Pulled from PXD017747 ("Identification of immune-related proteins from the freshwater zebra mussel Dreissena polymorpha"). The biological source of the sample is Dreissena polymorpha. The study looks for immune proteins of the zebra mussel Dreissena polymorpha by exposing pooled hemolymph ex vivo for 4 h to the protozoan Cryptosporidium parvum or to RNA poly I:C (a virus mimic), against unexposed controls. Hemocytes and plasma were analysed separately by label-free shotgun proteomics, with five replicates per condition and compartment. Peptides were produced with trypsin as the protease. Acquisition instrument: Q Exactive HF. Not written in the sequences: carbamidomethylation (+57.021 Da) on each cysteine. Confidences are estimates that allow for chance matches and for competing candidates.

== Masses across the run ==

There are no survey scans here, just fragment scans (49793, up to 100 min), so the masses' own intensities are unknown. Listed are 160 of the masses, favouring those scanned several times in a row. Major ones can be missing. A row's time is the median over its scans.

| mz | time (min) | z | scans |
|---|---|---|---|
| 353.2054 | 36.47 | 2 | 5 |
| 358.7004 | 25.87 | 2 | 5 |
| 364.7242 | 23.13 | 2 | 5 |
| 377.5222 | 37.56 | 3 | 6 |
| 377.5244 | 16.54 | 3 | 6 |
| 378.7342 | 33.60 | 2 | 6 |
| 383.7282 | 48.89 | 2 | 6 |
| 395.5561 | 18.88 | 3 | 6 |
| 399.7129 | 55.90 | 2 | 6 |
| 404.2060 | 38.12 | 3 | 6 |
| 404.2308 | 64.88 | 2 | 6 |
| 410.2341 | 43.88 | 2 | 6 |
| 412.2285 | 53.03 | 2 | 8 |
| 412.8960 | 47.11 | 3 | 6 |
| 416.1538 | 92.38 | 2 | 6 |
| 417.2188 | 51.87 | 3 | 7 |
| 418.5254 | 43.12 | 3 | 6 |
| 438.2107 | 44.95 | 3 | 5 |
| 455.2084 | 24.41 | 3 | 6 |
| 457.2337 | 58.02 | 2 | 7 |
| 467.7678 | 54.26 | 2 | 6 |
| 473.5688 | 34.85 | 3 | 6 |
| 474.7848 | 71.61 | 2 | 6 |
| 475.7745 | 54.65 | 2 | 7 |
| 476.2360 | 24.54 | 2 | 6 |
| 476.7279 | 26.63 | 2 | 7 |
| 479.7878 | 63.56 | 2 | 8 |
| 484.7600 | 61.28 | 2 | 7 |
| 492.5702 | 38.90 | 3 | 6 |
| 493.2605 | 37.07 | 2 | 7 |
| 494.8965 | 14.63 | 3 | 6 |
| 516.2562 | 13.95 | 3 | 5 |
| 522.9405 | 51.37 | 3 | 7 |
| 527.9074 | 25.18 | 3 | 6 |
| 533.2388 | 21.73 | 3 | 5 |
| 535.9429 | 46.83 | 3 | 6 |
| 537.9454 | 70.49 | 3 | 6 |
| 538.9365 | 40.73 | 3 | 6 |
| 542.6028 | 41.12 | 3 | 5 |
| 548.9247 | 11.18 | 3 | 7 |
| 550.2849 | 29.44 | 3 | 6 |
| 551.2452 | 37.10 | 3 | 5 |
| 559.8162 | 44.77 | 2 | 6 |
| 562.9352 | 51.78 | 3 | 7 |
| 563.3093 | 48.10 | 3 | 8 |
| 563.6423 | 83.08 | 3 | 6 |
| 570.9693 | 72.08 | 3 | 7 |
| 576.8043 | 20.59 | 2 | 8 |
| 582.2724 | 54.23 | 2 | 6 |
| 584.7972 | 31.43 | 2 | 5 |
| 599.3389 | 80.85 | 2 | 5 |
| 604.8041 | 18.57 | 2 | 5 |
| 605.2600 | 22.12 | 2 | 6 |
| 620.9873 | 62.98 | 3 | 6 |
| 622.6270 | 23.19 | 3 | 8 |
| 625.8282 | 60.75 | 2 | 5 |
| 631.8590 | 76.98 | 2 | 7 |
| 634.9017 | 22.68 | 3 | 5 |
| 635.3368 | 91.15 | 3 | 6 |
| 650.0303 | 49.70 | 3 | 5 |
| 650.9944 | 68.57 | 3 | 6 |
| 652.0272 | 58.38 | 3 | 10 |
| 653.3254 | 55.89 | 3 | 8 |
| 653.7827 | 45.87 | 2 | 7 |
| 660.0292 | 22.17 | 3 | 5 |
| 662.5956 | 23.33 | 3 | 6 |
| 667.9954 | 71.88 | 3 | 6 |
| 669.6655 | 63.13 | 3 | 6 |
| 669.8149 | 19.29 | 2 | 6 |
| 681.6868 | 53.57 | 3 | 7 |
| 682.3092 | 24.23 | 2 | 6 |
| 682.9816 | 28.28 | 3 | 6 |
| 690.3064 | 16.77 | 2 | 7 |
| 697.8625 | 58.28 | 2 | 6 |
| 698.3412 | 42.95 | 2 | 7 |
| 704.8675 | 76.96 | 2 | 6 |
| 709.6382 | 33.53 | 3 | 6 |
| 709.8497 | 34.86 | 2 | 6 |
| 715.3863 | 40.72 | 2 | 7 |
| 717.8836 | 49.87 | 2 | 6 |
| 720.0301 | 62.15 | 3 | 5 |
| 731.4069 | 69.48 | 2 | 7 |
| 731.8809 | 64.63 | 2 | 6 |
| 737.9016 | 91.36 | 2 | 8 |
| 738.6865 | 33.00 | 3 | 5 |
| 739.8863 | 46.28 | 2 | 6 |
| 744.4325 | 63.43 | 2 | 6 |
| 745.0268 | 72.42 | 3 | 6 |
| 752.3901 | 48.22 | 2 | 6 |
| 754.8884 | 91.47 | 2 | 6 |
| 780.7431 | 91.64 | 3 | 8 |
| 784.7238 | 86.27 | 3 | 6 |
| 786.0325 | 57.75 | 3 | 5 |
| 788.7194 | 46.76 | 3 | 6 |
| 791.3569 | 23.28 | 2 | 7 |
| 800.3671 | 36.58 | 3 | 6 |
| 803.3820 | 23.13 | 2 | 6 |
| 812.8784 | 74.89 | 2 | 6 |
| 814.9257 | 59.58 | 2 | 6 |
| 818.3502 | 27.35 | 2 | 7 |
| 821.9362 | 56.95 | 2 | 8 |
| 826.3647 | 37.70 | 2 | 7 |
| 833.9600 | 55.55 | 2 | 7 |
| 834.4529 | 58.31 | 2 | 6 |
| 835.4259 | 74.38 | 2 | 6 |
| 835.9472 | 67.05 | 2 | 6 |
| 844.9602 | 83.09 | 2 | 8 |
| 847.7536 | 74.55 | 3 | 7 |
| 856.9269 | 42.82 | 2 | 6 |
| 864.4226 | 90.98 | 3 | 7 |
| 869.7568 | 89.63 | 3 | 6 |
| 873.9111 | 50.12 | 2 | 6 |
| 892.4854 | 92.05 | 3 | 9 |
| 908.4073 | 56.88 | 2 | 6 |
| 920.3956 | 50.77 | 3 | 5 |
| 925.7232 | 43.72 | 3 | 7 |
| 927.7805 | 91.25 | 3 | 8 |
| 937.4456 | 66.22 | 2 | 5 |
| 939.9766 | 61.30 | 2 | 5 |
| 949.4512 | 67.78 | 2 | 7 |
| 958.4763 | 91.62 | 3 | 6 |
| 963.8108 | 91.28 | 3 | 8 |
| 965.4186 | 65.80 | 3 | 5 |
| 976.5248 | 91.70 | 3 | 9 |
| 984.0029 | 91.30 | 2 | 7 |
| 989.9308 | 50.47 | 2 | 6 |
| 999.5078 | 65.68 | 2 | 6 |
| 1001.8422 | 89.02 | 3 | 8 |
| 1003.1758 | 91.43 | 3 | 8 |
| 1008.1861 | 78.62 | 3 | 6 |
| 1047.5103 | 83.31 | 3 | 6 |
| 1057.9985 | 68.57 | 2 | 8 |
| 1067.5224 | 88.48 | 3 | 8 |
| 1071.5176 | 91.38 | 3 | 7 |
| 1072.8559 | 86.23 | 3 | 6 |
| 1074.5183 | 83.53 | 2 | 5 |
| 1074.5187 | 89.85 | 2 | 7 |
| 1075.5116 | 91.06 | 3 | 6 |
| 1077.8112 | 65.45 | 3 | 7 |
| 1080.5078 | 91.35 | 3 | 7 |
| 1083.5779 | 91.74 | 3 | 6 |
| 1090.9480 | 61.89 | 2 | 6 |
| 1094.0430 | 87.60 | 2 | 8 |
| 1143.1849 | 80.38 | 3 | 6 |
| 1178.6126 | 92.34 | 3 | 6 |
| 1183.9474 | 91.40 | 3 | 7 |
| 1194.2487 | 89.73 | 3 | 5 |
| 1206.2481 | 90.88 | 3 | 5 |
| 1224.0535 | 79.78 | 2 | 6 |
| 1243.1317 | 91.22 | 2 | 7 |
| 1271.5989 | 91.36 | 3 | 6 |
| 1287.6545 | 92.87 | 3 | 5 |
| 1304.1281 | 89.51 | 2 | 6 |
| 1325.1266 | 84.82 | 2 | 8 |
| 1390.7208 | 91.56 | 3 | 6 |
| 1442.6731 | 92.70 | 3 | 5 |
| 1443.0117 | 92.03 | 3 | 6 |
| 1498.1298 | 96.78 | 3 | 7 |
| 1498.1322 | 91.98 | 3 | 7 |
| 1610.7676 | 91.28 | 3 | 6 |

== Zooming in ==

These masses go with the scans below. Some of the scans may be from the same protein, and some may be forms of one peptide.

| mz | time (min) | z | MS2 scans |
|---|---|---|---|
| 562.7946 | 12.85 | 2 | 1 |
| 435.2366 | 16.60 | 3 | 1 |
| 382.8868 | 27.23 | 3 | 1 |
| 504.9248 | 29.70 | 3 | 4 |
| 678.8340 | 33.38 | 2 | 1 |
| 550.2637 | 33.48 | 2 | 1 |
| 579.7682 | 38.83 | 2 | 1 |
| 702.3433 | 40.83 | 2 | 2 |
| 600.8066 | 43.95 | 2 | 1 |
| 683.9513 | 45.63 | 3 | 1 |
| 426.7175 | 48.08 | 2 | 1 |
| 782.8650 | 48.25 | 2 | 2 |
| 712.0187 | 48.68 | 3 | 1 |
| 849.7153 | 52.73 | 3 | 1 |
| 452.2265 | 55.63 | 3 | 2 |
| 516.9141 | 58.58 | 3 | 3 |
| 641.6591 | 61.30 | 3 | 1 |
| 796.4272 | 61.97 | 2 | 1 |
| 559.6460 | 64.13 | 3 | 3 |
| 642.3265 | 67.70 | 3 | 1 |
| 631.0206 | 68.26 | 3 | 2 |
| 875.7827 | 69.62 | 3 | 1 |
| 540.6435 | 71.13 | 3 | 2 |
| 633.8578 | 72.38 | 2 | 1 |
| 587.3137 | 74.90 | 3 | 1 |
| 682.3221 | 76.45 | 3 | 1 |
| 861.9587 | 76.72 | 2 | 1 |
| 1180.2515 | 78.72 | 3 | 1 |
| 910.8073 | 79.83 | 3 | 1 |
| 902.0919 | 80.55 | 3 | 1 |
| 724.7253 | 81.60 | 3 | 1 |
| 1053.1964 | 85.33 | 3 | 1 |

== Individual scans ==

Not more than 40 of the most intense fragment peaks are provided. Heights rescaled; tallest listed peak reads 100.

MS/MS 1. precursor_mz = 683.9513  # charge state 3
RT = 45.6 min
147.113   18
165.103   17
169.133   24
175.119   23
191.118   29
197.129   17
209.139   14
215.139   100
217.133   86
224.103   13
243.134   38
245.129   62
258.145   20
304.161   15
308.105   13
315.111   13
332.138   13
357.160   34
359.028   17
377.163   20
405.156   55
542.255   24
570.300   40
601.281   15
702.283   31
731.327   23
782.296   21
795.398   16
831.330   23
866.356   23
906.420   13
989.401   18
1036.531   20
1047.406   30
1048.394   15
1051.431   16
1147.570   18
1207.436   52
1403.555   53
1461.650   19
Putative peptide: LEPFCPVCSECEHEEK, 99%
Assignments:
147.113   18 y1
165.103   17 ?
169.133   24 ?
175.119   23 ?
191.118   29 ?
197.129   17 ?
209.139   14 ?
215.139   100 a2
217.133   86 ?
224.103   13 ?
243.134   38 b2
245.129   62 ?
258.145   20 y2-H2O
304.161   15 ?
308.105   13 ?
315.111   13 ?
332.138   13 ?
357.160   34 internal CPV
359.028   17 ?
377.163   20 ?
405.156   55 internal PFC
542.255   24 y4
570.300   40 ?
601.281   15 internal PFCPV
702.283   31 y11++
731.327   23 ?
782.296   21 y12++
795.398   16 ?
831.330   23 y6
866.356   23 ?
906.420   13 ?
989.401   18 ?
1036.531   20 ?
1047.406   30 y8
1048.394   15 ?
1051.431   16 ?
1147.570   18 ?
1207.436   52 y9
1403.555   53 y11
1461.650   19 ?

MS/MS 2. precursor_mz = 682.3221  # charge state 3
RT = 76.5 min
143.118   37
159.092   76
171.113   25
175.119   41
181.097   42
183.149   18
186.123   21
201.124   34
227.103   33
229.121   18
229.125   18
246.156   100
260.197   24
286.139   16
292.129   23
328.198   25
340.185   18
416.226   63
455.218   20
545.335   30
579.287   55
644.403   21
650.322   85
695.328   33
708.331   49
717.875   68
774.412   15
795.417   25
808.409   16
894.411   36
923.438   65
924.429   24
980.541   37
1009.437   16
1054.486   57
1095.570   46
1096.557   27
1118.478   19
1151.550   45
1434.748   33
Putative peptide: RYGFNGLDLDWEYPGSR, 99%
Assignments:
143.118   37 ?
159.092   76 imm(W)
171.113   25 ?
175.119   41 y1
181.097   42 ?
183.149   18 ?
186.123   21 ?
201.124   34 ?
227.103   33 ?
229.121   18 ?
229.125   18 ?
246.156   100 ?
260.197   24 ?
286.139   16 internal GLD
292.129   23 ?
328.198   25 ?
340.185   18 ?
416.226   63 y4
455.218   20 ?
545.335   30 ?
579.287   55 y5
644.403   21 ?
650.322   85 ?
695.328   33 b6
708.331   49 y6
717.875   68 ?
774.412   15 ?
795.417   25 ?
808.409   16 b7
894.411   36 y7
923.438   65 b8
924.429   24 ?
980.541   37 ?
1009.437   16 y8
1054.486   57 ?
1095.570   46 ?
1096.557   27 ?
1118.478   19 ?
1151.550   45 b10
1434.748   33 ?

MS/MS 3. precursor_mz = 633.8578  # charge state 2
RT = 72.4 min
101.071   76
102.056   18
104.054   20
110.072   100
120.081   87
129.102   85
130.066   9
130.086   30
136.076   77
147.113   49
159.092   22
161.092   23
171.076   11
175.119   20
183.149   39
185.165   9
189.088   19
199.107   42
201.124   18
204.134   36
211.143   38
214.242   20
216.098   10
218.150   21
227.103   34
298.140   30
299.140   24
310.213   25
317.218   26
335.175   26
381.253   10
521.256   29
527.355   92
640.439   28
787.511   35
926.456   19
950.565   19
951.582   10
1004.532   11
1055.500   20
Putative peptide: TSQYFLPIVAK, 99%
Assignments:
101.071   76 imm(Q)
102.056   18 ?
104.054   20 ?
110.072   100 ?
120.081   87 imm(F)
129.102   85 y1-H2O
130.066   9 ?
130.086   30 y1-NH3
136.076   77 imm(Y)
147.113   49 y1
159.092   22 ?
161.092   23 a2
171.076   11 b2-H2O
175.119   20 ?
183.149   39 internal LP-CO
185.165   9 ?
189.088   19 b2
199.107   42 ?
201.124   18 y2-NH3
204.134   36 ?
211.143   38 internal LP
214.242   20 ?
216.098   10 internal SQ
218.150   21 y2
227.103   34 ?
298.140   30 ?
299.140   24 b3-H2O
310.213   25 internal PIV
317.218   26 y3
335.175   26 ?
381.253   10 internal PIVA
521.256   29 ?
527.355   92 y5
640.439   28 y6
787.511   35 y7
926.456   19 ?
950.565   19 y8
951.582   10 ?
1004.532   11 ?
1055.500   20 ?

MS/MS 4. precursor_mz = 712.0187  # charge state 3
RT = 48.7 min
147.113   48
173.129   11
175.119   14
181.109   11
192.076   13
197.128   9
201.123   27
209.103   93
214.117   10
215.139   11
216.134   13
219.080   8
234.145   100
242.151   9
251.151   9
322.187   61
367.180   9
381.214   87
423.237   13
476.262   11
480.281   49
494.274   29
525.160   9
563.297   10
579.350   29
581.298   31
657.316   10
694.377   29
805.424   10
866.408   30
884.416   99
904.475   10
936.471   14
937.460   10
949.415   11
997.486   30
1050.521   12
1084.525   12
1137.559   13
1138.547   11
Putative peptide: AHLTASSTDLSNNQDVVFSK, 99%
Assignments:
147.113   48 y1
173.129   11 internal LS-CO
175.119   14 ?
181.109   11 a2
192.076   13 ?
197.128   9 internal LT-H2O
201.123   27 internal LS
209.103   93 b2
214.117   10 ?
215.139   11 internal LT
216.134   13 y2-H2O
219.080   8 ?
234.145   100 y2
242.151   9 ?
251.151   9 internal HL
322.187   61 b3
367.180   9 ?
381.214   87 y3
423.237   13 b4
476.262   11 b5-H2O
480.281   49 y4
494.274   29 b5
525.160   9 ?
563.297   10 b6-H2O
579.350   29 y5
581.298   31 b6
657.316   10 ?
694.377   29 y6
805.424   10 ?
866.408   30 b9-H2O
884.416   99 b9
904.475   10 ?
936.471   14 y8
937.460   10 ?
949.415   11 ?
997.486   30 b10
1050.521   12 y9
1084.525   12 b11
1137.559   13 y10
1138.547   11 ?

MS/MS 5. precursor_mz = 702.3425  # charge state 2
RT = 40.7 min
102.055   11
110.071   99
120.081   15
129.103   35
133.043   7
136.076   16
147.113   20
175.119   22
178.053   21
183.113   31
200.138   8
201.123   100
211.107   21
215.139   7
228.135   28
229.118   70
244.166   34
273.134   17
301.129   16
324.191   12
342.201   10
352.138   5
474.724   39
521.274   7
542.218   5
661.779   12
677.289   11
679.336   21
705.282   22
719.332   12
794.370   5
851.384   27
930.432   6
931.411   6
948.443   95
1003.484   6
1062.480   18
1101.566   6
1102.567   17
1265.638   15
Putative peptide: EVINPGDGTNYPK, 99%
Assignments:
102.055   11 a1
110.071   99 ?
120.081   15 ?
129.103   35 y1-H2O
133.043   7 ?
136.076   16 imm(Y)
147.113   20 y1
175.119   22 ?
178.053   21 ?
183.113   31 ?
200.138   8 internal IN-CO
201.123   100 a2
211.107   21 b2-H2O
215.139   7 ?
228.135   28 internal IN
229.118   70 b2
244.166   34 y2
273.134   17 ?
301.129   16 ?
324.191   12 b3-H2O
342.201   10 b3
352.138   5 ?
474.724   39 y9++
521.274   7 y4
542.218   5 internal PGDGTN
661.779   12 ?
677.289   11 ?
679.336   21 y6
705.282   22 ?
719.332   12 ?
794.370   5 y7
851.384   27 y8
930.432   6 y9-H2O
931.411   6 y9-NH3
948.443   95 y9
1003.484   6 ?
1062.480   18 y10
1101.566   6 ?
1102.567   17 ?
1265.638   15 ?

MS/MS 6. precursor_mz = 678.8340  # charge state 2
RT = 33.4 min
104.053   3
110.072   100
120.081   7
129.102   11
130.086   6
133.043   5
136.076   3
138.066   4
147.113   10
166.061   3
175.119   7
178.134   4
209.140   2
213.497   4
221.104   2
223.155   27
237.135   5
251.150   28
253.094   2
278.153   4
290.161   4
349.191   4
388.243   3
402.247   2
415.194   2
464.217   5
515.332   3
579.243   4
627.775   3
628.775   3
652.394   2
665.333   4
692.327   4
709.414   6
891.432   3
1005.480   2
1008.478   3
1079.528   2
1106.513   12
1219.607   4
Putative peptide: HLTNAQIDDAMK, 99%
Assignments:
104.053   3 imm(M)
110.072   100 imm(H)
120.081   7 ?
129.102   11 y1-H2O
130.086   6 y1-NH3
133.043   5 ?
136.076   3 ?
138.066   4 ?
147.113   10 y1
166.061   3 ?
175.119   7 ?
178.134   4 ?
209.140   2 ?
213.497   4 ?
221.104   2 ?
223.155   27 a2
237.135   5 ?
251.150   28 b2
253.094   2 ?
278.153   4 y2
290.161   4 ?
349.191   4 y3
388.243   3 ?
402.247   2 ?
415.194   2 internal TNAQ
464.217   5 y4
515.332   3 ?
579.243   4 y5
627.775   3 ?
628.775   3 ?
652.394   2 ?
665.333   4 b6
692.327   4 y6
709.414   6 ?
891.432   3 y8
1005.480   2 y9
1008.478   3 b9
1079.528   2 ?
1106.513   12 y10
1219.607   4 y11

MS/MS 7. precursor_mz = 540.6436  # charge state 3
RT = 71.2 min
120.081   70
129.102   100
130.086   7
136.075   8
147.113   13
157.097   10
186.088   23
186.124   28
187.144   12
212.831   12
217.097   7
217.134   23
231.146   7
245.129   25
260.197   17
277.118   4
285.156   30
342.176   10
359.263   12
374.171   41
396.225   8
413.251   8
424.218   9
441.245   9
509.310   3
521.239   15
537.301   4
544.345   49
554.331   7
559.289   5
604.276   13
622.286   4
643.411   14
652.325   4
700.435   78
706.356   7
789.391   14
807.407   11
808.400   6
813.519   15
Putative peptide: GKPFEFTIGVGQVIK, 99%
Assignments:
120.081   70 imm(F)
129.102   100 y1-H2O
130.086   7 y1-NH3
136.075   8 ?
147.113   13 y1
157.097   10 internal GV
186.088   23 internal GQ
186.124   28 b2
187.144   12 ?
212.831   12 ?
217.097   7 ?
217.134   23 internal PF-CO
231.146   7 ?
245.129   25 internal PF
260.197   17 y2
277.118   4 internal FE
285.156   30 internal VGQ
342.176   10 internal GVGQ
359.263   12 y3
374.171   41 internal PFE
396.225   8 ?
413.251   8 ?
424.218   9 ?
441.245   9 ?
509.310   3 ?
521.239   15 internal PFEF
537.301   4 ?
544.345   49 y5
554.331   7 ?
559.289   5 b5
604.276   13 ?
622.286   4 internal PFEFT
643.411   14 y6
652.325   4 ?
700.435   78 y7
706.356   7 b6
789.391   14 b7-H2O
807.407   11 b7
808.400   6 ?
813.519   15 y8

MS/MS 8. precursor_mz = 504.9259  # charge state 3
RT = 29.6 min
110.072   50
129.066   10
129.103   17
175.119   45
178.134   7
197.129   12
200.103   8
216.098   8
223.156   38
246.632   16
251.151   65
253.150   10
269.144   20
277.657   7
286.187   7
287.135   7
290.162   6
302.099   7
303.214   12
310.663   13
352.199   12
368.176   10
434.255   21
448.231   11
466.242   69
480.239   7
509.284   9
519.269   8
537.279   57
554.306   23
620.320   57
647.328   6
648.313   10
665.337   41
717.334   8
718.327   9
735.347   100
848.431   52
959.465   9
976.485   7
Compared with scan 6, this peptide measures about 156.10 Da heavier. Shared peaks include scan 6's b2 and b6. Moved by the same mass: scan 6's y1 to 303.214 (y2 here), y2 to 434.255 (y3 here), y4 to 620.320 (y5 here), y5 to 735.347 (y6 here), y6 to 848.431 (y7 here).
Putative peptide: HLTNAQIDDAMKR, 99%
Assignments:
110.072   50 imm(H)
129.066   10 ?
129.103   17 ?
175.119   45 y1
178.134   7 ?
197.129   12 ?
200.103   8 internal AQ
216.098   8 internal TN
223.156   38 a2
246.632   16 ?
251.151   65 b2
253.150   10 y4++
269.144   20 b5++
277.657   7 ?
286.187   7 y2-NH3
287.135   7 internal TNA
290.162   6 ?
302.099   7 internal DDA
303.214   12 y2
310.663   13 y5++
352.199   12 b3
368.176   10 y6++
434.255   21 y3
448.231   11 b4-H2O
466.242   69 b4
480.239   7 y8-NH3++
509.284   9 a5
519.269   8 b5-H2O
537.279   57 b5
554.306   23 ?
620.320   57 y5
647.328   6 b6-H2O
648.313   10 b6-NH3
665.337   41 b6
717.334   8 y6-H2O
718.327   9 y6-NH3
735.347   100 y6
848.431   52 y7
959.465   9 y8-NH3
976.485   7 y8

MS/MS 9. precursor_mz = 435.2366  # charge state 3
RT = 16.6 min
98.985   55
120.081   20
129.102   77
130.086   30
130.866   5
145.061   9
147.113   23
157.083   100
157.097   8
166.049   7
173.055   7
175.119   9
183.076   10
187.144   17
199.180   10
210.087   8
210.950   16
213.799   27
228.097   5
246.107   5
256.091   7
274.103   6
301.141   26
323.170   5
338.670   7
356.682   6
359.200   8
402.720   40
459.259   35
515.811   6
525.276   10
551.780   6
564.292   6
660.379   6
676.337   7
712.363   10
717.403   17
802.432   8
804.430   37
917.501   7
Putative peptide: DGTILSGGGKDRK, 99%
Assignments:
98.985   55 ?
120.081   20 ?
129.102   77 y1-H2O
130.086   30 y1-NH3
130.866   5 ?
145.061   9 a2
147.113   23 y1
157.083   100 ?
157.097   8 ?
166.049   7 ?
173.055   7 b2
175.119   9 ?
183.076   10 ?
187.144   17 ?
199.180   10 ?
210.087   8 ?
210.950   16 ?
213.799   27 ?
228.097   5 ?
246.107   5 a3
256.091   7 b3-H2O
274.103   6 b3
301.141   26 ?
323.170   5 ?
338.670   7 ?
356.682   6 ?
359.200   8 y7++
402.720   40 y8++
459.259   35 y9++
515.811   6 y10++
525.276   10 ?
551.780   6 ?
564.292   6 ?
660.379   6 y6
676.337   7 ?
712.363   10 ?
717.403   17 y7
802.432   8 ?
804.430   37 y8
917.501   7 y9

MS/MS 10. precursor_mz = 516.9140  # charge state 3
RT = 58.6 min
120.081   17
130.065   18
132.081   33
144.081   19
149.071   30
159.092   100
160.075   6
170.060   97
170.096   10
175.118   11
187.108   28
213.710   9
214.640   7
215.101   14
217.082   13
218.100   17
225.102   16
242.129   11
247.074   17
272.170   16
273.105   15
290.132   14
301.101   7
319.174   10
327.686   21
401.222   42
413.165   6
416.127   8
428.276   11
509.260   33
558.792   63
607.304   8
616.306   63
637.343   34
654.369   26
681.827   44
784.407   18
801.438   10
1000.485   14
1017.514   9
Putative peptide: WMDVSEFPERPR, 99%
Assignments:
120.081   17 imm(F)
130.065   18 ?
132.081   33 ?
144.081   19 ?
149.071   30 ?
159.092   100 imm(W)
160.075   6 ?
170.060   97 ?
170.096   10 ?
175.118   11 y1
187.108   28 internal VS
213.710   9 ?
214.640   7 y3++
215.101   14 internal DV
217.082   13 internal SE
218.100   17 ?
225.102   16 ?
242.129   11 ?
247.074   17 internal MD
272.170   16 y2
273.105   15 ?
290.132   14 a2
301.101   7 ?
319.174   10 y5-NH3++
327.686   21 y5++
401.222   42 y6++
413.165   6 ?
416.127   8 ?
428.276   11 y3
509.260   33 y8++
558.792   63 y9++
607.304   8 y10-H2O++
616.306   63 y10++
637.343   34 y5-NH3
654.369   26 y5
681.827   44 y11++
784.407   18 y6-NH3
801.438   10 y6
1000.485   14 y8-NH3
1017.514   9 y8

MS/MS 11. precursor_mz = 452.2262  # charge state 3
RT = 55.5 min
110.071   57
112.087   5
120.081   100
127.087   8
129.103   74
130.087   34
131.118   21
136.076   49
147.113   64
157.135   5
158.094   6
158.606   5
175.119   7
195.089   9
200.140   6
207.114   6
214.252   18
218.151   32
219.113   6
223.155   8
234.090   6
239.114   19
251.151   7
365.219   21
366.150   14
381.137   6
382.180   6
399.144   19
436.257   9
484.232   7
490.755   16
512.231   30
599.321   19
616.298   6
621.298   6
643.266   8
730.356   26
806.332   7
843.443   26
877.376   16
Putative peptide: LCTHLMYAFAK, 99%
Assignments:
110.071   57 imm(H)
112.087   5 ?
120.081   100 imm(F)
127.087   8 ?
129.103   74 y1-H2O
130.087   34 y1-NH3
131.118   21 ?
136.076   49 imm(Y)
147.113   64 y1
157.135   5 ?
158.094   6 ?
158.606   5 ?
175.119   7 ?
195.089   9 ?
200.140   6 y2-H2O
207.114   6 ?
214.252   18 ?
218.151   32 y2
219.113   6 internal AF
223.155   8 internal HL-CO
234.090   6 ?
239.114   19 internal TH
251.151   7 internal HL
365.219   21 y3
366.150   14 internal MYA
381.137   6 internal CTH-H2O
382.180   6 internal YAF
399.144   19 internal CTH
436.257   9 y4
484.232   7 a4
490.755   16 y8++
512.231   30 b4
599.321   19 y5
616.298   6 ?
621.298   6 y10++
643.266   8 ?
730.356   26 y6
806.332   7 ?
843.443   26 y7
877.376   16 ?

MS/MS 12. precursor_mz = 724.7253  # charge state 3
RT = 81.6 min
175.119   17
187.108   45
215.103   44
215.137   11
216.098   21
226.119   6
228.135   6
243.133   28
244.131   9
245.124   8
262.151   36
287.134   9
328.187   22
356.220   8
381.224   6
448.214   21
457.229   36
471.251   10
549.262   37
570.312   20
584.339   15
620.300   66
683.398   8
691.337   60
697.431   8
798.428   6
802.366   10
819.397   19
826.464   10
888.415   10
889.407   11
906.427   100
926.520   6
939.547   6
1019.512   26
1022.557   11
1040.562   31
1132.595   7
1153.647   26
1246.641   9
Putative peptide: DVLEILDKNLISQAATGESR, 99%
Assignments:
175.119   17 y1
187.108   45 a2
215.103   44 b2
215.137   11 internal LE-CO
216.098   21 y4-NH3++
226.119   6 ?
228.135   6 internal NL
243.133   28 internal LE
244.131   9 internal DK
245.124   8 y2-NH3
262.151   36 y2
287.134   9 internal SQA
328.187   22 b3
356.220   8 internal LEI
381.224   6 ?
448.214   21 y4
457.229   36 b4
471.251   10 ?
549.262   37 y5
570.312   20 b5
584.339   15 ?
620.300   66 y6
683.398   8 b6
691.337   60 y7
697.431   8 ?
798.428   6 b7
802.366   10 y8-NH3
819.397   19 y8
826.464   10 ?
888.415   10 y9-H2O
889.407   11 y9-NH3
906.427   100 y9
926.520   6 b8
939.547   6 ?
1019.512   26 y10
1022.557   11 b9-H2O
1040.562   31 b9
1132.595   7 y11
1153.647   26 b10
1246.641   9 y12

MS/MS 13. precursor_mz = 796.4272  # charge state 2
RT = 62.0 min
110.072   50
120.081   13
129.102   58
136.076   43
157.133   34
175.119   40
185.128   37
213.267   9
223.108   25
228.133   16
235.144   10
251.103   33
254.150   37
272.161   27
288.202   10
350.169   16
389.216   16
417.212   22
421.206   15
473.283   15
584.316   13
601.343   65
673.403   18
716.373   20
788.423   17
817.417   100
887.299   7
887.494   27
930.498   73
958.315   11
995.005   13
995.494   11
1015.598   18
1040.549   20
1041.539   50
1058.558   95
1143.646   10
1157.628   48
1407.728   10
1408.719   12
Putative peptide: ALSYVQITDQGQLR, 99%
Assignments:
110.072   50 ?
120.081   13 ?
129.102   58 ?
136.076   43 imm(Y)
157.133   34 a2
175.119   40 y1
185.128   37 b2
213.267   9 ?
223.108   25 internal SY-CO
228.133   16 internal VQ
235.144   10 ?
251.103   33 internal SY
254.150   37 b3-H2O
272.161   27 b3
288.202   10 y2
350.169   16 internal SYV
389.216   16 ?
417.212   22 b4-H2O
421.206   15 ?
473.283   15 y4
584.316   13 y5-NH3
601.343   65 y5
673.403   18 ?
716.373   20 y6
788.423   17 ?
817.417   100 y7
887.299   7 ?
887.494   27 ?
930.498   73 y8
958.315   11 ?
995.005   13 ?
995.494   11 ?
1015.598   18 ?
1040.549   20 y9-H2O
1041.539   50 y9-NH3
1058.558   95 y9
1143.646   10 ?
1157.628   48 y10
1407.728   10 y12
1408.719   12 ?

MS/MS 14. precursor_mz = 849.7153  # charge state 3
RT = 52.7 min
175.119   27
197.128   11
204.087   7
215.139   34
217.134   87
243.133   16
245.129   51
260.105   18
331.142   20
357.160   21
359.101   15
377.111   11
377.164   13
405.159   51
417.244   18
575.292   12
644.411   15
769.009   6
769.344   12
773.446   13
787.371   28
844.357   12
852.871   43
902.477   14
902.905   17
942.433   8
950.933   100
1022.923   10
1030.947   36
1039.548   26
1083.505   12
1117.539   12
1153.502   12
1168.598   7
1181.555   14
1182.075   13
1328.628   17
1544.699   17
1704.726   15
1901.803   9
Relative to scan 1, the neutral mass is about 497.29 Da heavier. Shared peaks include that scan's b2. Moved by the same mass: that scan's y1 to 644.411 (y5 here), y4 to 1039.548 (y8 here), y6 to 1328.628 (y10 here), y8 to 1544.699 (y12 here), y9 to 1704.726 (y13 here).
Putative peptide: LEPFCPVCSECEHEEKVLER, 99%
Assignments:
175.119   27 y1
197.128   11 internal PV
204.087   7 ?
215.139   34 a2
217.134   87 internal PF-CO
243.133   16 b2
245.129   51 internal PF
260.105   18 internal VC
331.142   20 ?
357.160   21 internal CPV
359.101   15 internal CSE-H2O
377.111   11 internal CSE
377.164   13 ?
405.159   51 internal PFC
417.244   18 y3
575.292   12 ?
644.411   15 y5
769.009   6 y18+++
769.344   12 y18+++ isotope
773.446   13 y6
787.371   28 ?
844.357   12 y13-NH3++
852.871   43 y13++
902.477   14 ?
902.905   17 ?
942.433   8 ?
950.933   100 y15++
1022.923   10 ?
1030.947   36 y16++
1039.548   26 y8
1083.505   12 ?
1117.539   12 ?
1153.502   12 ?
1168.598   7 y9
1181.555   14 ?
1182.075   13 ?
1328.628   17 y10
1544.699   17 y12
1704.726   15 y13
1901.803   9 ?

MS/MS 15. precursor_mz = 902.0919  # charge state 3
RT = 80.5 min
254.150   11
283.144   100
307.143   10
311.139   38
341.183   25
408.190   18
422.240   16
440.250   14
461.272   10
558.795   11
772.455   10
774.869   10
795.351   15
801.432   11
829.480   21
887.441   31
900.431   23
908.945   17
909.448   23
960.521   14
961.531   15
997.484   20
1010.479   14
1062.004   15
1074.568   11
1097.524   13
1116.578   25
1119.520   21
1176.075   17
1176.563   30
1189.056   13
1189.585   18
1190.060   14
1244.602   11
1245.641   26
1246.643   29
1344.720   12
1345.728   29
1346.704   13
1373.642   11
Putative peptide: not identified

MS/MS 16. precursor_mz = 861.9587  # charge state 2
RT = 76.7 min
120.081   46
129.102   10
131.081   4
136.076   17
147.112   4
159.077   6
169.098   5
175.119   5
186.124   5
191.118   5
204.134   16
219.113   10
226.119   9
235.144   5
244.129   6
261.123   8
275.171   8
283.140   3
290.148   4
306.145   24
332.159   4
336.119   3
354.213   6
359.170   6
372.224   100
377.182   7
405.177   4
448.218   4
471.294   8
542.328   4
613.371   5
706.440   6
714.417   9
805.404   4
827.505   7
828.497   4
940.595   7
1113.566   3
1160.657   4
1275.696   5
Putative peptide: SAFAADGYLLTAAVPAGK, 99%
Assignments:
120.081   46 imm(F)
129.102   10 y1-H2O
131.081   4 a2
136.076   17 imm(Y)
147.112   4 y1
159.077   6 b2
169.098   5 internal PA
175.119   5 ?
186.124   5 y2-H2O
191.118   5 internal AF-CO
204.134   16 y2
219.113   10 internal AF
226.119   9 internal PAG
235.144   5 ?
244.129   6 internal TAA
261.123   8 ?
275.171   8 y3
283.140   3 ?
290.148   4 internal AFA
306.145   24 b3
332.159   4 ?
336.119   3 internal DGY
354.213   6 y4-H2O
359.170   6 b4-H2O
372.224   100 y4
377.182   7 b4
405.177   4 internal FAAD
448.218   4 b5
471.294   8 y5
542.328   4 y6
613.371   5 y7
706.440   6 ?
714.417   9 y8
805.404   4 ?
827.505   7 y9
828.497   4 ?
940.595   7 y10
1113.566   3 ?
1160.657   4 y12
1275.696   5 y13

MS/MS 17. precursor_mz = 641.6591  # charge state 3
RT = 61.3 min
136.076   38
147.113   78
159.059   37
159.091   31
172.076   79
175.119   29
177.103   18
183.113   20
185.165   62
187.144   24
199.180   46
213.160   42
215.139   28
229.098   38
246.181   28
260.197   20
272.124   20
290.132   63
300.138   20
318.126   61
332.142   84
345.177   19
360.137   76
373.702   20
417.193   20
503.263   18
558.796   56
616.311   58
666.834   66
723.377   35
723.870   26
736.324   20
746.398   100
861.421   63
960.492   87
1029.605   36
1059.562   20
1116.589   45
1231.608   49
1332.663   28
Putative peptide: VISTGGKDMAVMQWQ(deam)VVA isolated at M+2, 15% or VISTGGKDMAVMQ(deam)WQVVA isolated at M+2, 15%
Assignments (first sequence):
136.076   38 ?
147.113   78 ?
159.059   37 ?
159.091   31 imm(W)
172.076   79 ?
175.119   29 ?
177.103   18 ?
183.113   20 ?
185.165   62 a2
187.144   24 ?
199.180   46 ?
213.160   42 b2
215.139   28 ?
229.098   38 ?
246.181   28 ?
260.197   20 ?
272.124   20 ?
290.132   63 ?
300.138   20 ?
318.126   61 ?
332.142   84 ?
345.177   19 ?
360.137   76 ?
373.702   20 ?
417.193   20 ?
503.263   18 ?
558.796   56 ?
616.311   58 ?
666.834   66 ?
723.377   35 ?
723.870   26 ?
736.324   20 ?
746.398   100 ?
861.421   63 ?
960.492   87 b10
1029.605   36 ?
1059.562   20 b11
1116.589   45 ?
1231.608   49 ?
1332.663   28 ?

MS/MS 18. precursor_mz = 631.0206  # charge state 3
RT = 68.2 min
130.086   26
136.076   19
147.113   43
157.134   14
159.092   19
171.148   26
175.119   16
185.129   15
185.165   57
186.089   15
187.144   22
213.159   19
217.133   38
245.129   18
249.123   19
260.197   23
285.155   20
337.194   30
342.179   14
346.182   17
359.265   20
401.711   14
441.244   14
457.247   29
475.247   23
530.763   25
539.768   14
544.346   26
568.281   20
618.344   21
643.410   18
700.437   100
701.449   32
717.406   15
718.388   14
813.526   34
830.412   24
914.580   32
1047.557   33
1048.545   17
Relative to scan 7, this peptide measures about 271.13 Da heavier. The peaks in common include scan 7's y1, y2, y3, y5, y6, y7 and y8. Moved by the same mass: scan 7's b2 to 457.247 (b4 here), b5 to 830.412 (b7 here).
Putative peptide: DRGKPFEFTIGVGQVIK, 99%
Assignments:
130.086   26 y1-NH3
136.076   19 ?
147.113   43 y1
157.134   14 ?
159.092   19 ?
171.148   26 ?
175.119   16 ?
185.129   15 ?
185.165   57 internal VI-CO
186.089   15 internal GQ
187.144   22 ?
213.159   19 internal VI
217.133   38 internal PF-CO
245.129   18 internal PF
249.123   19 internal FT
260.197   23 y2
285.155   20 internal VGQ
337.194   30 ?
342.179   14 b6-H2O++
346.182   17 ?
359.265   20 y3
401.711   14 ?
441.244   14 ?
457.247   29 b4
475.247   23 ?
530.763   25 b9-H2O++
539.768   14 b9++
544.346   26 y5
568.281   20 ?
618.344   21 ?
643.410   18 y6
700.437   100 y7
701.449   32 ?
717.406   15 ?
718.388   14 ?
813.526   34 y8
830.412   24 b7
914.580   32 y9
1047.557   33 ?
1048.545   17 ?

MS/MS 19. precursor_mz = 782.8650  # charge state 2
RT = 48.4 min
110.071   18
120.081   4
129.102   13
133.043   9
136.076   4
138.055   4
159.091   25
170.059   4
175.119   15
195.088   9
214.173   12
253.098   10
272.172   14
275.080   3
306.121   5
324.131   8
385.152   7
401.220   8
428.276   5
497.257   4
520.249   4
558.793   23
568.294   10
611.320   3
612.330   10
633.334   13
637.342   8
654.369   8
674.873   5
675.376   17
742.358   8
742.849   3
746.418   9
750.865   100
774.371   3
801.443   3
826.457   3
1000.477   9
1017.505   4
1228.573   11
Against scan 10, this peptide measures about 16.00 Da heavier. Recurring here: scan 10's y1, y2, y3, y5, y6, y6++, y8 and y9++.
Putative peptide: WM(ox)DVSEFPERPR, 99%
Assignments:
110.071   18 ?
120.081   4 imm(F)
129.102   13 ?
133.043   9 ?
136.076   4 ?
138.055   4 ?
159.091   25 imm(W)
170.059   4 ?
175.119   15 y1
195.088   9 ?
214.173   12 ?
253.098   10 ?
272.172   14 y2
275.080   3 ?
306.121   5 ?
324.131   8 ?
385.152   7 b3-CH4SO
401.220   8 y6++
428.276   5 y3
497.257   4 ?
520.249   4 ?
558.793   23 y9++
568.294   10 ?
611.320   3 ?
612.330   10 ?
633.334   13 ?
637.342   8 y5-NH3
654.369   8 y5
674.873   5 ?
675.376   17 ?
742.358   8 ?
742.849   3 ?
746.418   9 ?
750.865   100 precursor-CH4SO++
774.371   3 ?
801.443   3 y6
826.457   3 ?
1000.477   9 y8-NH3
1017.505   4 y8
1228.573   11 ?
Probable second peptide in the scan: HGEPVIICNVDDTDTIAHANR (3+, m/z 783.04): b2 195.088, b3 324.131, y4 497.257, b5 520.249, y5 568.294, b6 633.334, b7 746.418

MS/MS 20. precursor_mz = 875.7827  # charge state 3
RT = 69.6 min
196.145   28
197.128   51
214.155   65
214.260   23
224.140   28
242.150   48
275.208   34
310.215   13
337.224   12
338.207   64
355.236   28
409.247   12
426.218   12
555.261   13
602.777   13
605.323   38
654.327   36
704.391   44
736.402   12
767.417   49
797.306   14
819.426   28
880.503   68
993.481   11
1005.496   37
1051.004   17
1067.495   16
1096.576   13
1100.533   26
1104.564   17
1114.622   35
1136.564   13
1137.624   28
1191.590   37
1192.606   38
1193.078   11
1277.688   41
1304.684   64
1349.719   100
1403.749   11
Putative peptide: QLLAVDESNDHVLSVWDVSQDKK, 90%
Assignments:
196.145   28 ?
197.128   51 ?
214.155   65 a2
214.260   23 ?
224.140   28 b2-H2O
242.150   48 b2
275.208   34 y2
310.215   13 ?
337.224   12 b3-H2O
338.207   64 b3-NH3
355.236   28 b3
409.247   12 b4-NH3
426.218   12 ?
555.261   13 ?
602.777   13 b11-H2O++
605.323   38 y5
654.327   36 ?
704.391   44 y6
736.402   12 ?
767.417   49 ?
797.306   14 ?
819.426   28 y7
880.503   68 ?
993.481   11 y17++
1005.496   37 y8
1051.004   17 y18++
1067.495   16 b10-H2O
1096.576   13 ?
1100.533   26 y19++
1104.564   17 y9
1114.622   35 ?
1136.564   13 ?
1137.624   28 ?
1191.590   37 y10
1192.606   38 y21++
1193.078   11 ?
1277.688   41 ?
1304.684   64 y11
1349.719   100 ?
1403.749   11 y12

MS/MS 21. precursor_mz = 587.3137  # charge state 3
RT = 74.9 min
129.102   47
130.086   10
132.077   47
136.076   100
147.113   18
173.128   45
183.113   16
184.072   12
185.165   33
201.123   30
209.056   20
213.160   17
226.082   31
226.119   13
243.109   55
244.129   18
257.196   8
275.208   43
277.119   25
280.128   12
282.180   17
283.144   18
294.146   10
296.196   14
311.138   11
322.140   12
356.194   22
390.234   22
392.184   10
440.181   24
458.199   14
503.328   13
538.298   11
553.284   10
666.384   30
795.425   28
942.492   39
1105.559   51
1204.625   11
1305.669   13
Putative peptide: unknown

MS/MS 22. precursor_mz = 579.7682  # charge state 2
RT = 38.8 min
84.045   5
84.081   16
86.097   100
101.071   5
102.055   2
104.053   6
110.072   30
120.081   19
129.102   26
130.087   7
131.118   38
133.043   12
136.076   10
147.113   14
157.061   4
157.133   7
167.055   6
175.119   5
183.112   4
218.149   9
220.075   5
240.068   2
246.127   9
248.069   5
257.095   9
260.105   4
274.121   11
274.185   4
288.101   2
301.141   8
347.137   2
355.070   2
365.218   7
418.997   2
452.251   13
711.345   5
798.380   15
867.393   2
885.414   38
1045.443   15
Putative peptide: ICSSMQSFAK, 99%
Assignments:
84.045   5 imm(Q-NH3)
84.081   16 imm(K-NH3)
86.097   100 imm(L/I)
101.071   5 imm(Q)
102.055   2 ?
104.053   6 imm(M)
110.072   30 ?
120.081   19 imm(F)
129.102   26 y1-H2O
130.087   7 y1-NH3
131.118   38 ?
133.043   12 imm(C(cam))
136.076   10 ?
147.113   14 y1
157.061   4 ?
157.133   7 ?
167.055   6 ?
175.119   5 ?
183.112   4 ?
218.149   9 y2
220.075   5 internal CS-CO
240.068   2 ?
246.127   9 a2
248.069   5 internal CS
257.095   9 ?
260.105   4 internal MQ
274.121   11 b2
274.185   4 ?
288.101   2 ?
301.141   8 ?
347.137   2 internal SMQ
355.070   2 ?
365.218   7 y3
418.997   2 ?
452.251   13 y4
711.345   5 y6
798.380   15 y7
867.393   2 y8-H2O
885.414   38 y8
1045.443   15 y9

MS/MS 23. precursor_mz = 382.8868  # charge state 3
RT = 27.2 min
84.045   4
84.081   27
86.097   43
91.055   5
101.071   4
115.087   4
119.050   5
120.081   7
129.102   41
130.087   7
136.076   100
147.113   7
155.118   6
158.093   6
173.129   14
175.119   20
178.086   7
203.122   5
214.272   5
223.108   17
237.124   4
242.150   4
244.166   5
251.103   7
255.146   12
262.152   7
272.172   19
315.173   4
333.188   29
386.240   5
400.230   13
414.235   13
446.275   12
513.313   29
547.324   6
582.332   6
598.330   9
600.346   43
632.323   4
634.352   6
Putative peptide: KEKDVTSALR, 70%
Assignments:
84.045   4 imm(E-H2O)
84.081   27 imm(K-NH3)
86.097   43 imm(L/I)
91.055   5 ?
101.071   4 ?
115.087   4 ?
119.050   5 ?
120.081   7 ?
129.102   41 ?
130.087   7 ?
136.076   100 ?
147.113   7 ?
155.118   6 ?
158.093   6 y1-NH3
173.129   14 ?
175.119   20 y1
178.086   7 ?
203.122   5 ?
214.272   5 ?
223.108   17 ?
237.124   4 ?
242.150   4 ?
244.166   5 ?
251.103   7 ?
255.146   12 ?
262.152   7 ?
272.172   19 ?
315.173   4 ?
333.188   29 ?
386.240   5 b3
400.230   13 ?
414.235   13 ?
446.275   12 y4
513.313   29 ?
547.324   6 y5
582.332   6 b5-H2O
598.330   9 ?
600.346   43 b5
632.323   4 ?
634.352   6 ?

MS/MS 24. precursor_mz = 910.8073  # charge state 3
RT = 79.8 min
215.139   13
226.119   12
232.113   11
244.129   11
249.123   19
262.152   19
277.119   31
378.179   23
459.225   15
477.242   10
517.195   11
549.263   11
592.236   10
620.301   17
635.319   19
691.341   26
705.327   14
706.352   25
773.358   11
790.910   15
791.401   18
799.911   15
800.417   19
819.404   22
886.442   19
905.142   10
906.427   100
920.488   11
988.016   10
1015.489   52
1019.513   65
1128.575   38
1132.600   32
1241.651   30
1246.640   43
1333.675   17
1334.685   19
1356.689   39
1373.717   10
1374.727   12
Relative to scan 12, the neutral mass is about 558.25 Da heavier. The peaks in common include scan 12's y5, y6, y7, y8, y9, y10, y11 and y12. Shifted by that mass: scan 12's b2 to 773.358 (b6 here), b3 to 886.442 (b7 here), b4 to 1015.489 (b8 here), b5 to 1128.575 (b9 here), b6 to 1241.651 (b10 here).
Putative peptide: EICRDVLEILDKNLISQAATGESR, 99%
Assignments:
215.139   13 a2
226.119   12 ?
232.113   11 ?
244.129   11 internal DK
249.123   19 ?
262.152   19 y2
277.119   31 ?
378.179   23 b6-H2O++
459.225   15 ?
477.242   10 ?
517.195   11 ?
549.263   11 y5
592.236   10 ?
620.301   17 y6
635.319   19 ?
691.341   26 y7
705.327   14 ?
706.352   25 ?
773.358   11 b6
790.910   15 b13-H2O++
791.401   18 b13-NH3++
799.911   15 b13++
800.417   19 b13++ isotope
819.404   22 y8
886.442   19 b7
905.142   10 precursor-NH3+++
906.427   100 y9
920.488   11 ?
988.016   10 ?
1015.489   52 b8
1019.513   65 y10
1128.575   38 b9
1132.600   32 y11
1241.651   30 b10
1246.640   43 y12
1333.675   17 ?
1334.685   19 ?
1356.689   39 b11
1373.717   10 ?
1374.727   12 y13

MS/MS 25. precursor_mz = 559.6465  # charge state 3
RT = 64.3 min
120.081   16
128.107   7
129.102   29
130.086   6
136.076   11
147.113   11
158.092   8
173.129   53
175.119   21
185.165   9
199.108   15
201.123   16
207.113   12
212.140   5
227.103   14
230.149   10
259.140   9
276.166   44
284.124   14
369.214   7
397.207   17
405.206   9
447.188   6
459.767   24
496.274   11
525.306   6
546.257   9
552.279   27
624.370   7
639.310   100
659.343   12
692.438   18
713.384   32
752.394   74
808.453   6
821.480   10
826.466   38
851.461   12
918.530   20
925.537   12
Putative peptide: VTTKPADIVISFETR, 99%
Assignments:
120.081   16 imm(F)
128.107   7 ?
129.102   29 ?
130.086   6 ?
136.076   11 ?
147.113   11 ?
158.092   8 y1-NH3
173.129   53 a2
175.119   21 y1
185.165   9 ?
199.108   15 ?
201.123   16 b2
207.113   12 ?
212.140   5 internal TK-H2O
227.103   14 ?
230.149   10 internal TK
259.140   9 y2-NH3
276.166   44 y2
284.124   14 internal PAD
369.214   7 ?
397.207   17 internal PADI
405.206   9 y3
447.188   6 ?
459.767   24 ?
496.274   11 internal PADIV
525.306   6 ?
546.257   9 ?
552.279   27 y4
624.370   7 ?
639.310   100 y5
659.343   12 ?
692.438   18 ?
713.384   32 b7
752.394   74 y6
808.453   6 b8-H2O
821.480   10 ?
826.466   38 b8
851.461   12 y7
918.530   20 ?
925.537   12 b9

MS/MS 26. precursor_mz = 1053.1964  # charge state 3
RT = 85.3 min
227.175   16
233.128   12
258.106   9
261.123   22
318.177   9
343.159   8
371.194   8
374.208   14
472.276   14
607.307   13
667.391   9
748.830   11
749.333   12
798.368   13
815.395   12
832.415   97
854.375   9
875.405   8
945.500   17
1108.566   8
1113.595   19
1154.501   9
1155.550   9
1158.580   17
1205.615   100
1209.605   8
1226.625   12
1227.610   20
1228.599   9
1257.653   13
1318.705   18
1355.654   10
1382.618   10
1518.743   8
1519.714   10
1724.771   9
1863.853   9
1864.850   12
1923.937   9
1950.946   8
Putative peptide: unidentified
A peptide near this m/z would explain some peaks: ILGEATMYADNIDTEYEADMELHLVNGK (3+, m/z 1052.49): b2 227.175, y3 318.177, y6 667.391, y11 1226.625, y12 1355.654, y16 1863.853

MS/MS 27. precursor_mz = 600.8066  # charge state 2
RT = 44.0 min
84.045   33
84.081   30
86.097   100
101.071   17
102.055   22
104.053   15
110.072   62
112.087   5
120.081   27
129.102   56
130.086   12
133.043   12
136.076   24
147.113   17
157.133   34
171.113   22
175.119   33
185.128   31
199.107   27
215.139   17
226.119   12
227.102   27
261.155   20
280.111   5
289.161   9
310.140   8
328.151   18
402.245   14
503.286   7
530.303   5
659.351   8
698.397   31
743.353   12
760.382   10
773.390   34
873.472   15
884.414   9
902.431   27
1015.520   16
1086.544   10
Putative peptide: TPEIQELENK, 99%
Assignments:
84.045   33 imm(E-H2O)
84.081   30 imm(K-NH3)
86.097   100 imm(L/I)
101.071   17 imm(Q)
102.055   22 imm(E)
104.053   15 ?
110.072   62 ?
112.087   5 ?
120.081   27 ?
129.102   56 y1-H2O
130.086   12 y1-NH3
133.043   12 ?
136.076   24 ?
147.113   17 y1
157.133   34 ?
171.113   22 a2
175.119   33 ?
185.128   31 ?
199.107   27 b2
215.139   17 ?
226.119   12 ?
227.102   27 ?
261.155   20 y2
280.111   5 ?
289.161   9 ?
310.140   8 b3-H2O
328.151   18 b3
402.245   14 ?
503.286   7 y4
530.303   5 ?
659.351   8 ?
698.397   31 ?
743.353   12 y6-NH3
760.382   10 y6
773.390   34 ?
873.472   15 y7
884.414   9 ?
902.431   27 ?
1015.520   16 ?
1086.544   10 ?

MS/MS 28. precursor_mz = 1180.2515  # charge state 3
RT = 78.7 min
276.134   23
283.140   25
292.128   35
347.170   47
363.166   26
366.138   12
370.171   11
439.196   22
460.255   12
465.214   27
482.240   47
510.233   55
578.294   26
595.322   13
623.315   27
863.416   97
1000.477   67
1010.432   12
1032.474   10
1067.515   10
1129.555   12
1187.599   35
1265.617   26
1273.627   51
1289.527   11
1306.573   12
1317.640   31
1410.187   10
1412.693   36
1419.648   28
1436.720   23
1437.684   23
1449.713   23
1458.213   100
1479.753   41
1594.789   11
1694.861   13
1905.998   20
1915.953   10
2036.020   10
Putative peptide: unidentified

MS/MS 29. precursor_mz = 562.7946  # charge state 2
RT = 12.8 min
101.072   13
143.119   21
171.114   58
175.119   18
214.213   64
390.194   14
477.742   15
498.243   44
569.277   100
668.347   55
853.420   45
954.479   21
Putative peptide: VATGQVAGHER, 99%
Assignments:
101.072   13 imm(Q)
143.119   21 a2
171.114   58 b2
175.119   18 y1
214.213   64 ?
390.194   14 y7-NH3++
477.742   15 y9++
498.243   44 y4
569.277   100 y5
668.347   55 y6
853.420   45 y8
954.479   21 y9

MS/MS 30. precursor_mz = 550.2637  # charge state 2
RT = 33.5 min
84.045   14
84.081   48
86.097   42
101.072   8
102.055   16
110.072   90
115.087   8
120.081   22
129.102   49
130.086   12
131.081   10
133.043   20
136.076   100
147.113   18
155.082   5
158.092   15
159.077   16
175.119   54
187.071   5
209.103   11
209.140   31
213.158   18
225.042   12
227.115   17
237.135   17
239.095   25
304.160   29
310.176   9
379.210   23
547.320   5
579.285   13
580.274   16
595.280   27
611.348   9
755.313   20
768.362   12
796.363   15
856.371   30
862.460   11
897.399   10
Putative peptide: SRFEFEER, 99%
Assignments:
84.045   14 imm(E-H2O)
84.081   48 ?
86.097   42 ?
101.072   8 ?
102.055   16 imm(E)
110.072   90 ?
115.087   8 ?
120.081   22 imm(F)
129.102   49 ?
130.086   12 ?
131.081   10 ?
133.043   20 ?
136.076   100 ?
147.113   18 ?
155.082   5 ?
158.092   15 y1-NH3
159.077   16 ?
175.119   54 y1
187.071   5 ?
209.103   11 ?
209.140   31 ?
213.158   18 ?
225.042   12 ?
227.115   17 b2-NH3
237.135   17 ?
239.095   25 ?
304.160   29 y2
310.176   9 ?
379.210   23 ?
547.320   5 ?
579.285   13 ?
580.274   16 y4
595.280   27 ?
611.348   9 ?
755.313   20 ?
768.362   12 a6
796.363   15 b6
856.371   30 ?
862.460   11 ?
897.399   10 ?

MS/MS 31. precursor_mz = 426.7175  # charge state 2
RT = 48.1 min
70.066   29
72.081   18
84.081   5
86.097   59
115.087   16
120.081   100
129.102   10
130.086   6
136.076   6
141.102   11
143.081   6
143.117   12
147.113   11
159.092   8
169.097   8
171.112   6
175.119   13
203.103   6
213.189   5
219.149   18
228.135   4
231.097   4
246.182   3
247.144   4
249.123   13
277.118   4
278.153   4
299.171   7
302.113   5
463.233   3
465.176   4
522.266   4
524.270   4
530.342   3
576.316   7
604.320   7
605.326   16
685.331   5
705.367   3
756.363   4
Putative peptide: FELNAMK, 98%
Assignments:
70.066   29 ?
72.081   18 ?
84.081   5 imm(K-NH3)
86.097   59 imm(L/I)
115.087   16 ?
120.081   100 imm(F)
129.102   10 y1-H2O
130.086   6 y1-NH3
136.076   6 ?
141.102   11 ?
143.081   6 ?
143.117   12 ?
147.113   11 y1
159.092   8 ?
169.097   8 ?
171.112   6 ?
175.119   13 ?
203.103   6 ?
213.189   5 ?
219.149   18 ?
228.135   4 internal LN
231.097   4 ?
246.182   3 ?
247.144   4 ?
249.123   13 a2
277.118   4 b2
278.153   4 y2
299.171   7 internal LNA
302.113   5 ?
463.233   3 y4
465.176   4 ?
522.266   4 ?
524.270   4 ?
530.342   3 ?
576.316   7 y5
604.320   7 ?
605.326   16 ?
685.331   5 ?
705.367   3 ?
756.363   4 ?

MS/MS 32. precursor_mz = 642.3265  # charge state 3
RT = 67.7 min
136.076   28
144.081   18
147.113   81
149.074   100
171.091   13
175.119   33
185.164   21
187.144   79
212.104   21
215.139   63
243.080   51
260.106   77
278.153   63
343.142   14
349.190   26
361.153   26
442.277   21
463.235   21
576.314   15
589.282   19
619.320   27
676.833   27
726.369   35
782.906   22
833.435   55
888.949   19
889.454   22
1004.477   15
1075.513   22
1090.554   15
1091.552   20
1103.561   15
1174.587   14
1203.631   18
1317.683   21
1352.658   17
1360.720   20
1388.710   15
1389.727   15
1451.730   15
Against scan 31, this peptide measures about 1072.54 Da heavier. Shared peaks include scan 31's y1, y2, y4 and y5.
Putative peptide: MQTLVDQTRFELNAMK, 99%
Assignments:
136.076   28 ?
144.081   18 ?
147.113   81 y1
149.074   100 ?
171.091   13 ?
175.119   33 ?
185.164   21 ?
187.144   79 internal TL-CO
212.104   21 ?
215.139   63 internal TL
243.080   51 b2-NH3
260.106   77 b2
278.153   63 y2
343.142   14 b3-H2O
349.190   26 y3
361.153   26 b3
442.277   21 ?
463.235   21 y4
576.314   15 y5
589.282   19 ?
619.320   27 y10++
676.833   27 y11++
726.369   35 y12++
782.906   22 y13++
833.435   55 y14++
888.949   19 y15-NH3++
889.454   22 y15-NH3++ isotope
1004.477   15 ?
1075.513   22 ?
1090.554   15 ?
1091.552   20 ?
1103.561   15 ?
1174.587   14 ?
1203.631   18 ?
1317.683   21 ?
1352.658   17 y11
1360.720   20 ?
1388.710   15 ?
1389.727   15 ?
1451.730   15 y12

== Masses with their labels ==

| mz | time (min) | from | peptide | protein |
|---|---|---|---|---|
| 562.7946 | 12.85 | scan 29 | VATGQVAGHER | Echinoderm microtubule-associated protein-like 2 (A0A9D4LKE9) |
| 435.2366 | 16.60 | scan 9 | DGTILSGGGKDRK | Echinoderm microtubule-associated protein-like 2 (A0A9D4LKE9) |
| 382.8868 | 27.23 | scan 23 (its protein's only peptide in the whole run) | KEKDVTSALR (uncertain) | Uncharacterized protein (A0A9D4CP36), if the peptide is right (rests on one peptide) |
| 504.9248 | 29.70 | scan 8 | HLTNAQIDDAMKR | Peptidase metallopeptidase domain-containing protein (A0A9D4CDF6) |
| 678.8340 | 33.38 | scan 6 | HLTNAQIDDAMK | Peptidase metallopeptidase domain-containing protein (A0A9D4CDF6) |
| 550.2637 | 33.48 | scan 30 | SRFEFEER | C1q domain-containing protein (A0A9D4SBT0) |
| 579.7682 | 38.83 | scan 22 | ICSSMQSFAK | C1q domain-containing protein (A0A9D4BH43) |
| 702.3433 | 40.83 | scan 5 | EVINPGDGTNYPK | a variant or close relative of peptidylprolyl isomerase (A0A9D4EAW6) |
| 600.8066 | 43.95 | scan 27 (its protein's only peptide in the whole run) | TPEIQELENK | Uncharacterized protein (A0A9D4LZX4) (rests on one peptide) |
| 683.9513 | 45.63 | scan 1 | LEPFCPVCSECEHEEK | C1q domain-containing protein (A0A9D4BH43) |
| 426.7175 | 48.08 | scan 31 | FELNAMK | C1q domain-containing protein (A0A9D4BH43) |
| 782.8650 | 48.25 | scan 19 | WM(ox)DVSEFPERPR | Peptidase metallopeptidase domain-containing protein (A0A9D4CDF6) |
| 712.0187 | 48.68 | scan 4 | AHLTASSTDLSNNQDVVFSK | C1q domain-containing protein (A0A9D4SBT0) |
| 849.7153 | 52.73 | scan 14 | LEPFCPVCSECEHEEKVLER | C1q domain-containing protein (A0A9D4BH43) |
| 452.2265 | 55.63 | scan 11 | LCTHLMYAFAK | Chitinase (A0A9D4DZV5) |
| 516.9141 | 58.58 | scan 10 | WMDVSEFPERPR | Peptidase metallopeptidase domain-containing protein (A0A9D4CDF6) |
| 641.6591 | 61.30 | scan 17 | VISTGGKDMAVMQWQ(deam)VVA isolated at M+2 (only a guess) | Echinoderm microtubule-associated protein-like 2 (A0A9D4LKE9), if the peptide is right |
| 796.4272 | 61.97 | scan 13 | ALSYVQITDQGQLR | Ig-like domain-containing protein (A0A9D4F2V6) |
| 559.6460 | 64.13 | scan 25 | VTTKPADIVISFETR | Peptidase metallopeptidase domain-containing protein (A0A9D4CDF6) |
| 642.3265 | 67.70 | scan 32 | MQTLVDQTRFELNAMK | C1q domain-containing protein (A0A9D4BH43) |
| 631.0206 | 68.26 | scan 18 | DRGKPFEFTIGVGQVIK | peptidylprolyl isomerase (A0A9D4EAW6) |
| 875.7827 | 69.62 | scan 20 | QLLAVDESNDHVLSVWDVSQDKK | Echinoderm microtubule-associated protein-like 2 (A0A9D4LKE9) |
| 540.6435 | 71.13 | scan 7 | GKPFEFTIGVGQVIK | peptidylprolyl isomerase (A0A9D4EAW6) |
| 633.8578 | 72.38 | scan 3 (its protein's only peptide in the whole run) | TSQYFLPIVAK | Cadherin domain-containing protein (A0A9D4DV58) (rests on one peptide) |
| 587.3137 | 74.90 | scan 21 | unassigned | - |
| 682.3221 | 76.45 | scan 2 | RYGFNGLDLDWEYPGSR | Chitinase (A0A9D4DZV5) |
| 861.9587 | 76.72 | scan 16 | SAFAADGYLLTAAVPAGK | Chitinase (A0A9D4DZV5) |
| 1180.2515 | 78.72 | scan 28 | unassigned | - |
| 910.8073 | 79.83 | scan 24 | EICRDVLEILDKNLISQAATGESR | 14-3-3 protein epsilon (A0A9D4NB14) |
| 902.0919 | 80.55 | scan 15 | unassigned | - |
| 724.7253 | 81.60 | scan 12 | DVLEILDKNLISQAATGESR | 14-3-3 protein epsilon (A0A9D4NB14) |
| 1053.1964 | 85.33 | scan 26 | unassigned | - |

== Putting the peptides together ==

- Scans 1, 14, 22, 31 and 32: 5 peptides of C1q domain-containing protein (DPMN_192722, A0A9D4BH43). These scans cover residues 17-36, 90-105 and 197-206 of its 242 residues.
- Scans 2, 11 and 16: 3 peptides of Chitinase (DPMN_170692, A0A9D4DZV5). These scans cover residues 60-70, 139-155 and 174-191 of its 489 residues.
- Scans 4 and 30: 2 peptides of C1q domain-containing protein (DPMN_022546, A0A9D4SBT0). These scans cover residues 29-36 and 127-146 of its 186 residues.
- Scans 5, 7 and 18: 3 peptides of peptidylprolyl isomerase (DPMN_176995, A0A9D4EAW6) or of its close relatives.
- Scans 6, 8, 10, 19 and 25: 4 peptides of Peptidase metallopeptidase domain-containing protein (DPMN_064345, A0A9D4CDF6). These scans cover residues 145-157, 173-187 and 418-429 of its 533 residues.
- Scans 9, 20 and 29: 3 peptides of Echinoderm microtubule-associated protein-like 2 (DPMN_101980, A0A9D4LKE9). These scans cover residues 294-304, 346-368 and 479-491 of its 825 residues. Scan 17 may belong here too.
- Scans 12 and 24: 2 peptides of 14-3-3 protein epsilon (DPMN_015430, A0A9D4NB14). These scans cover residues 95-118 of its 233 residues.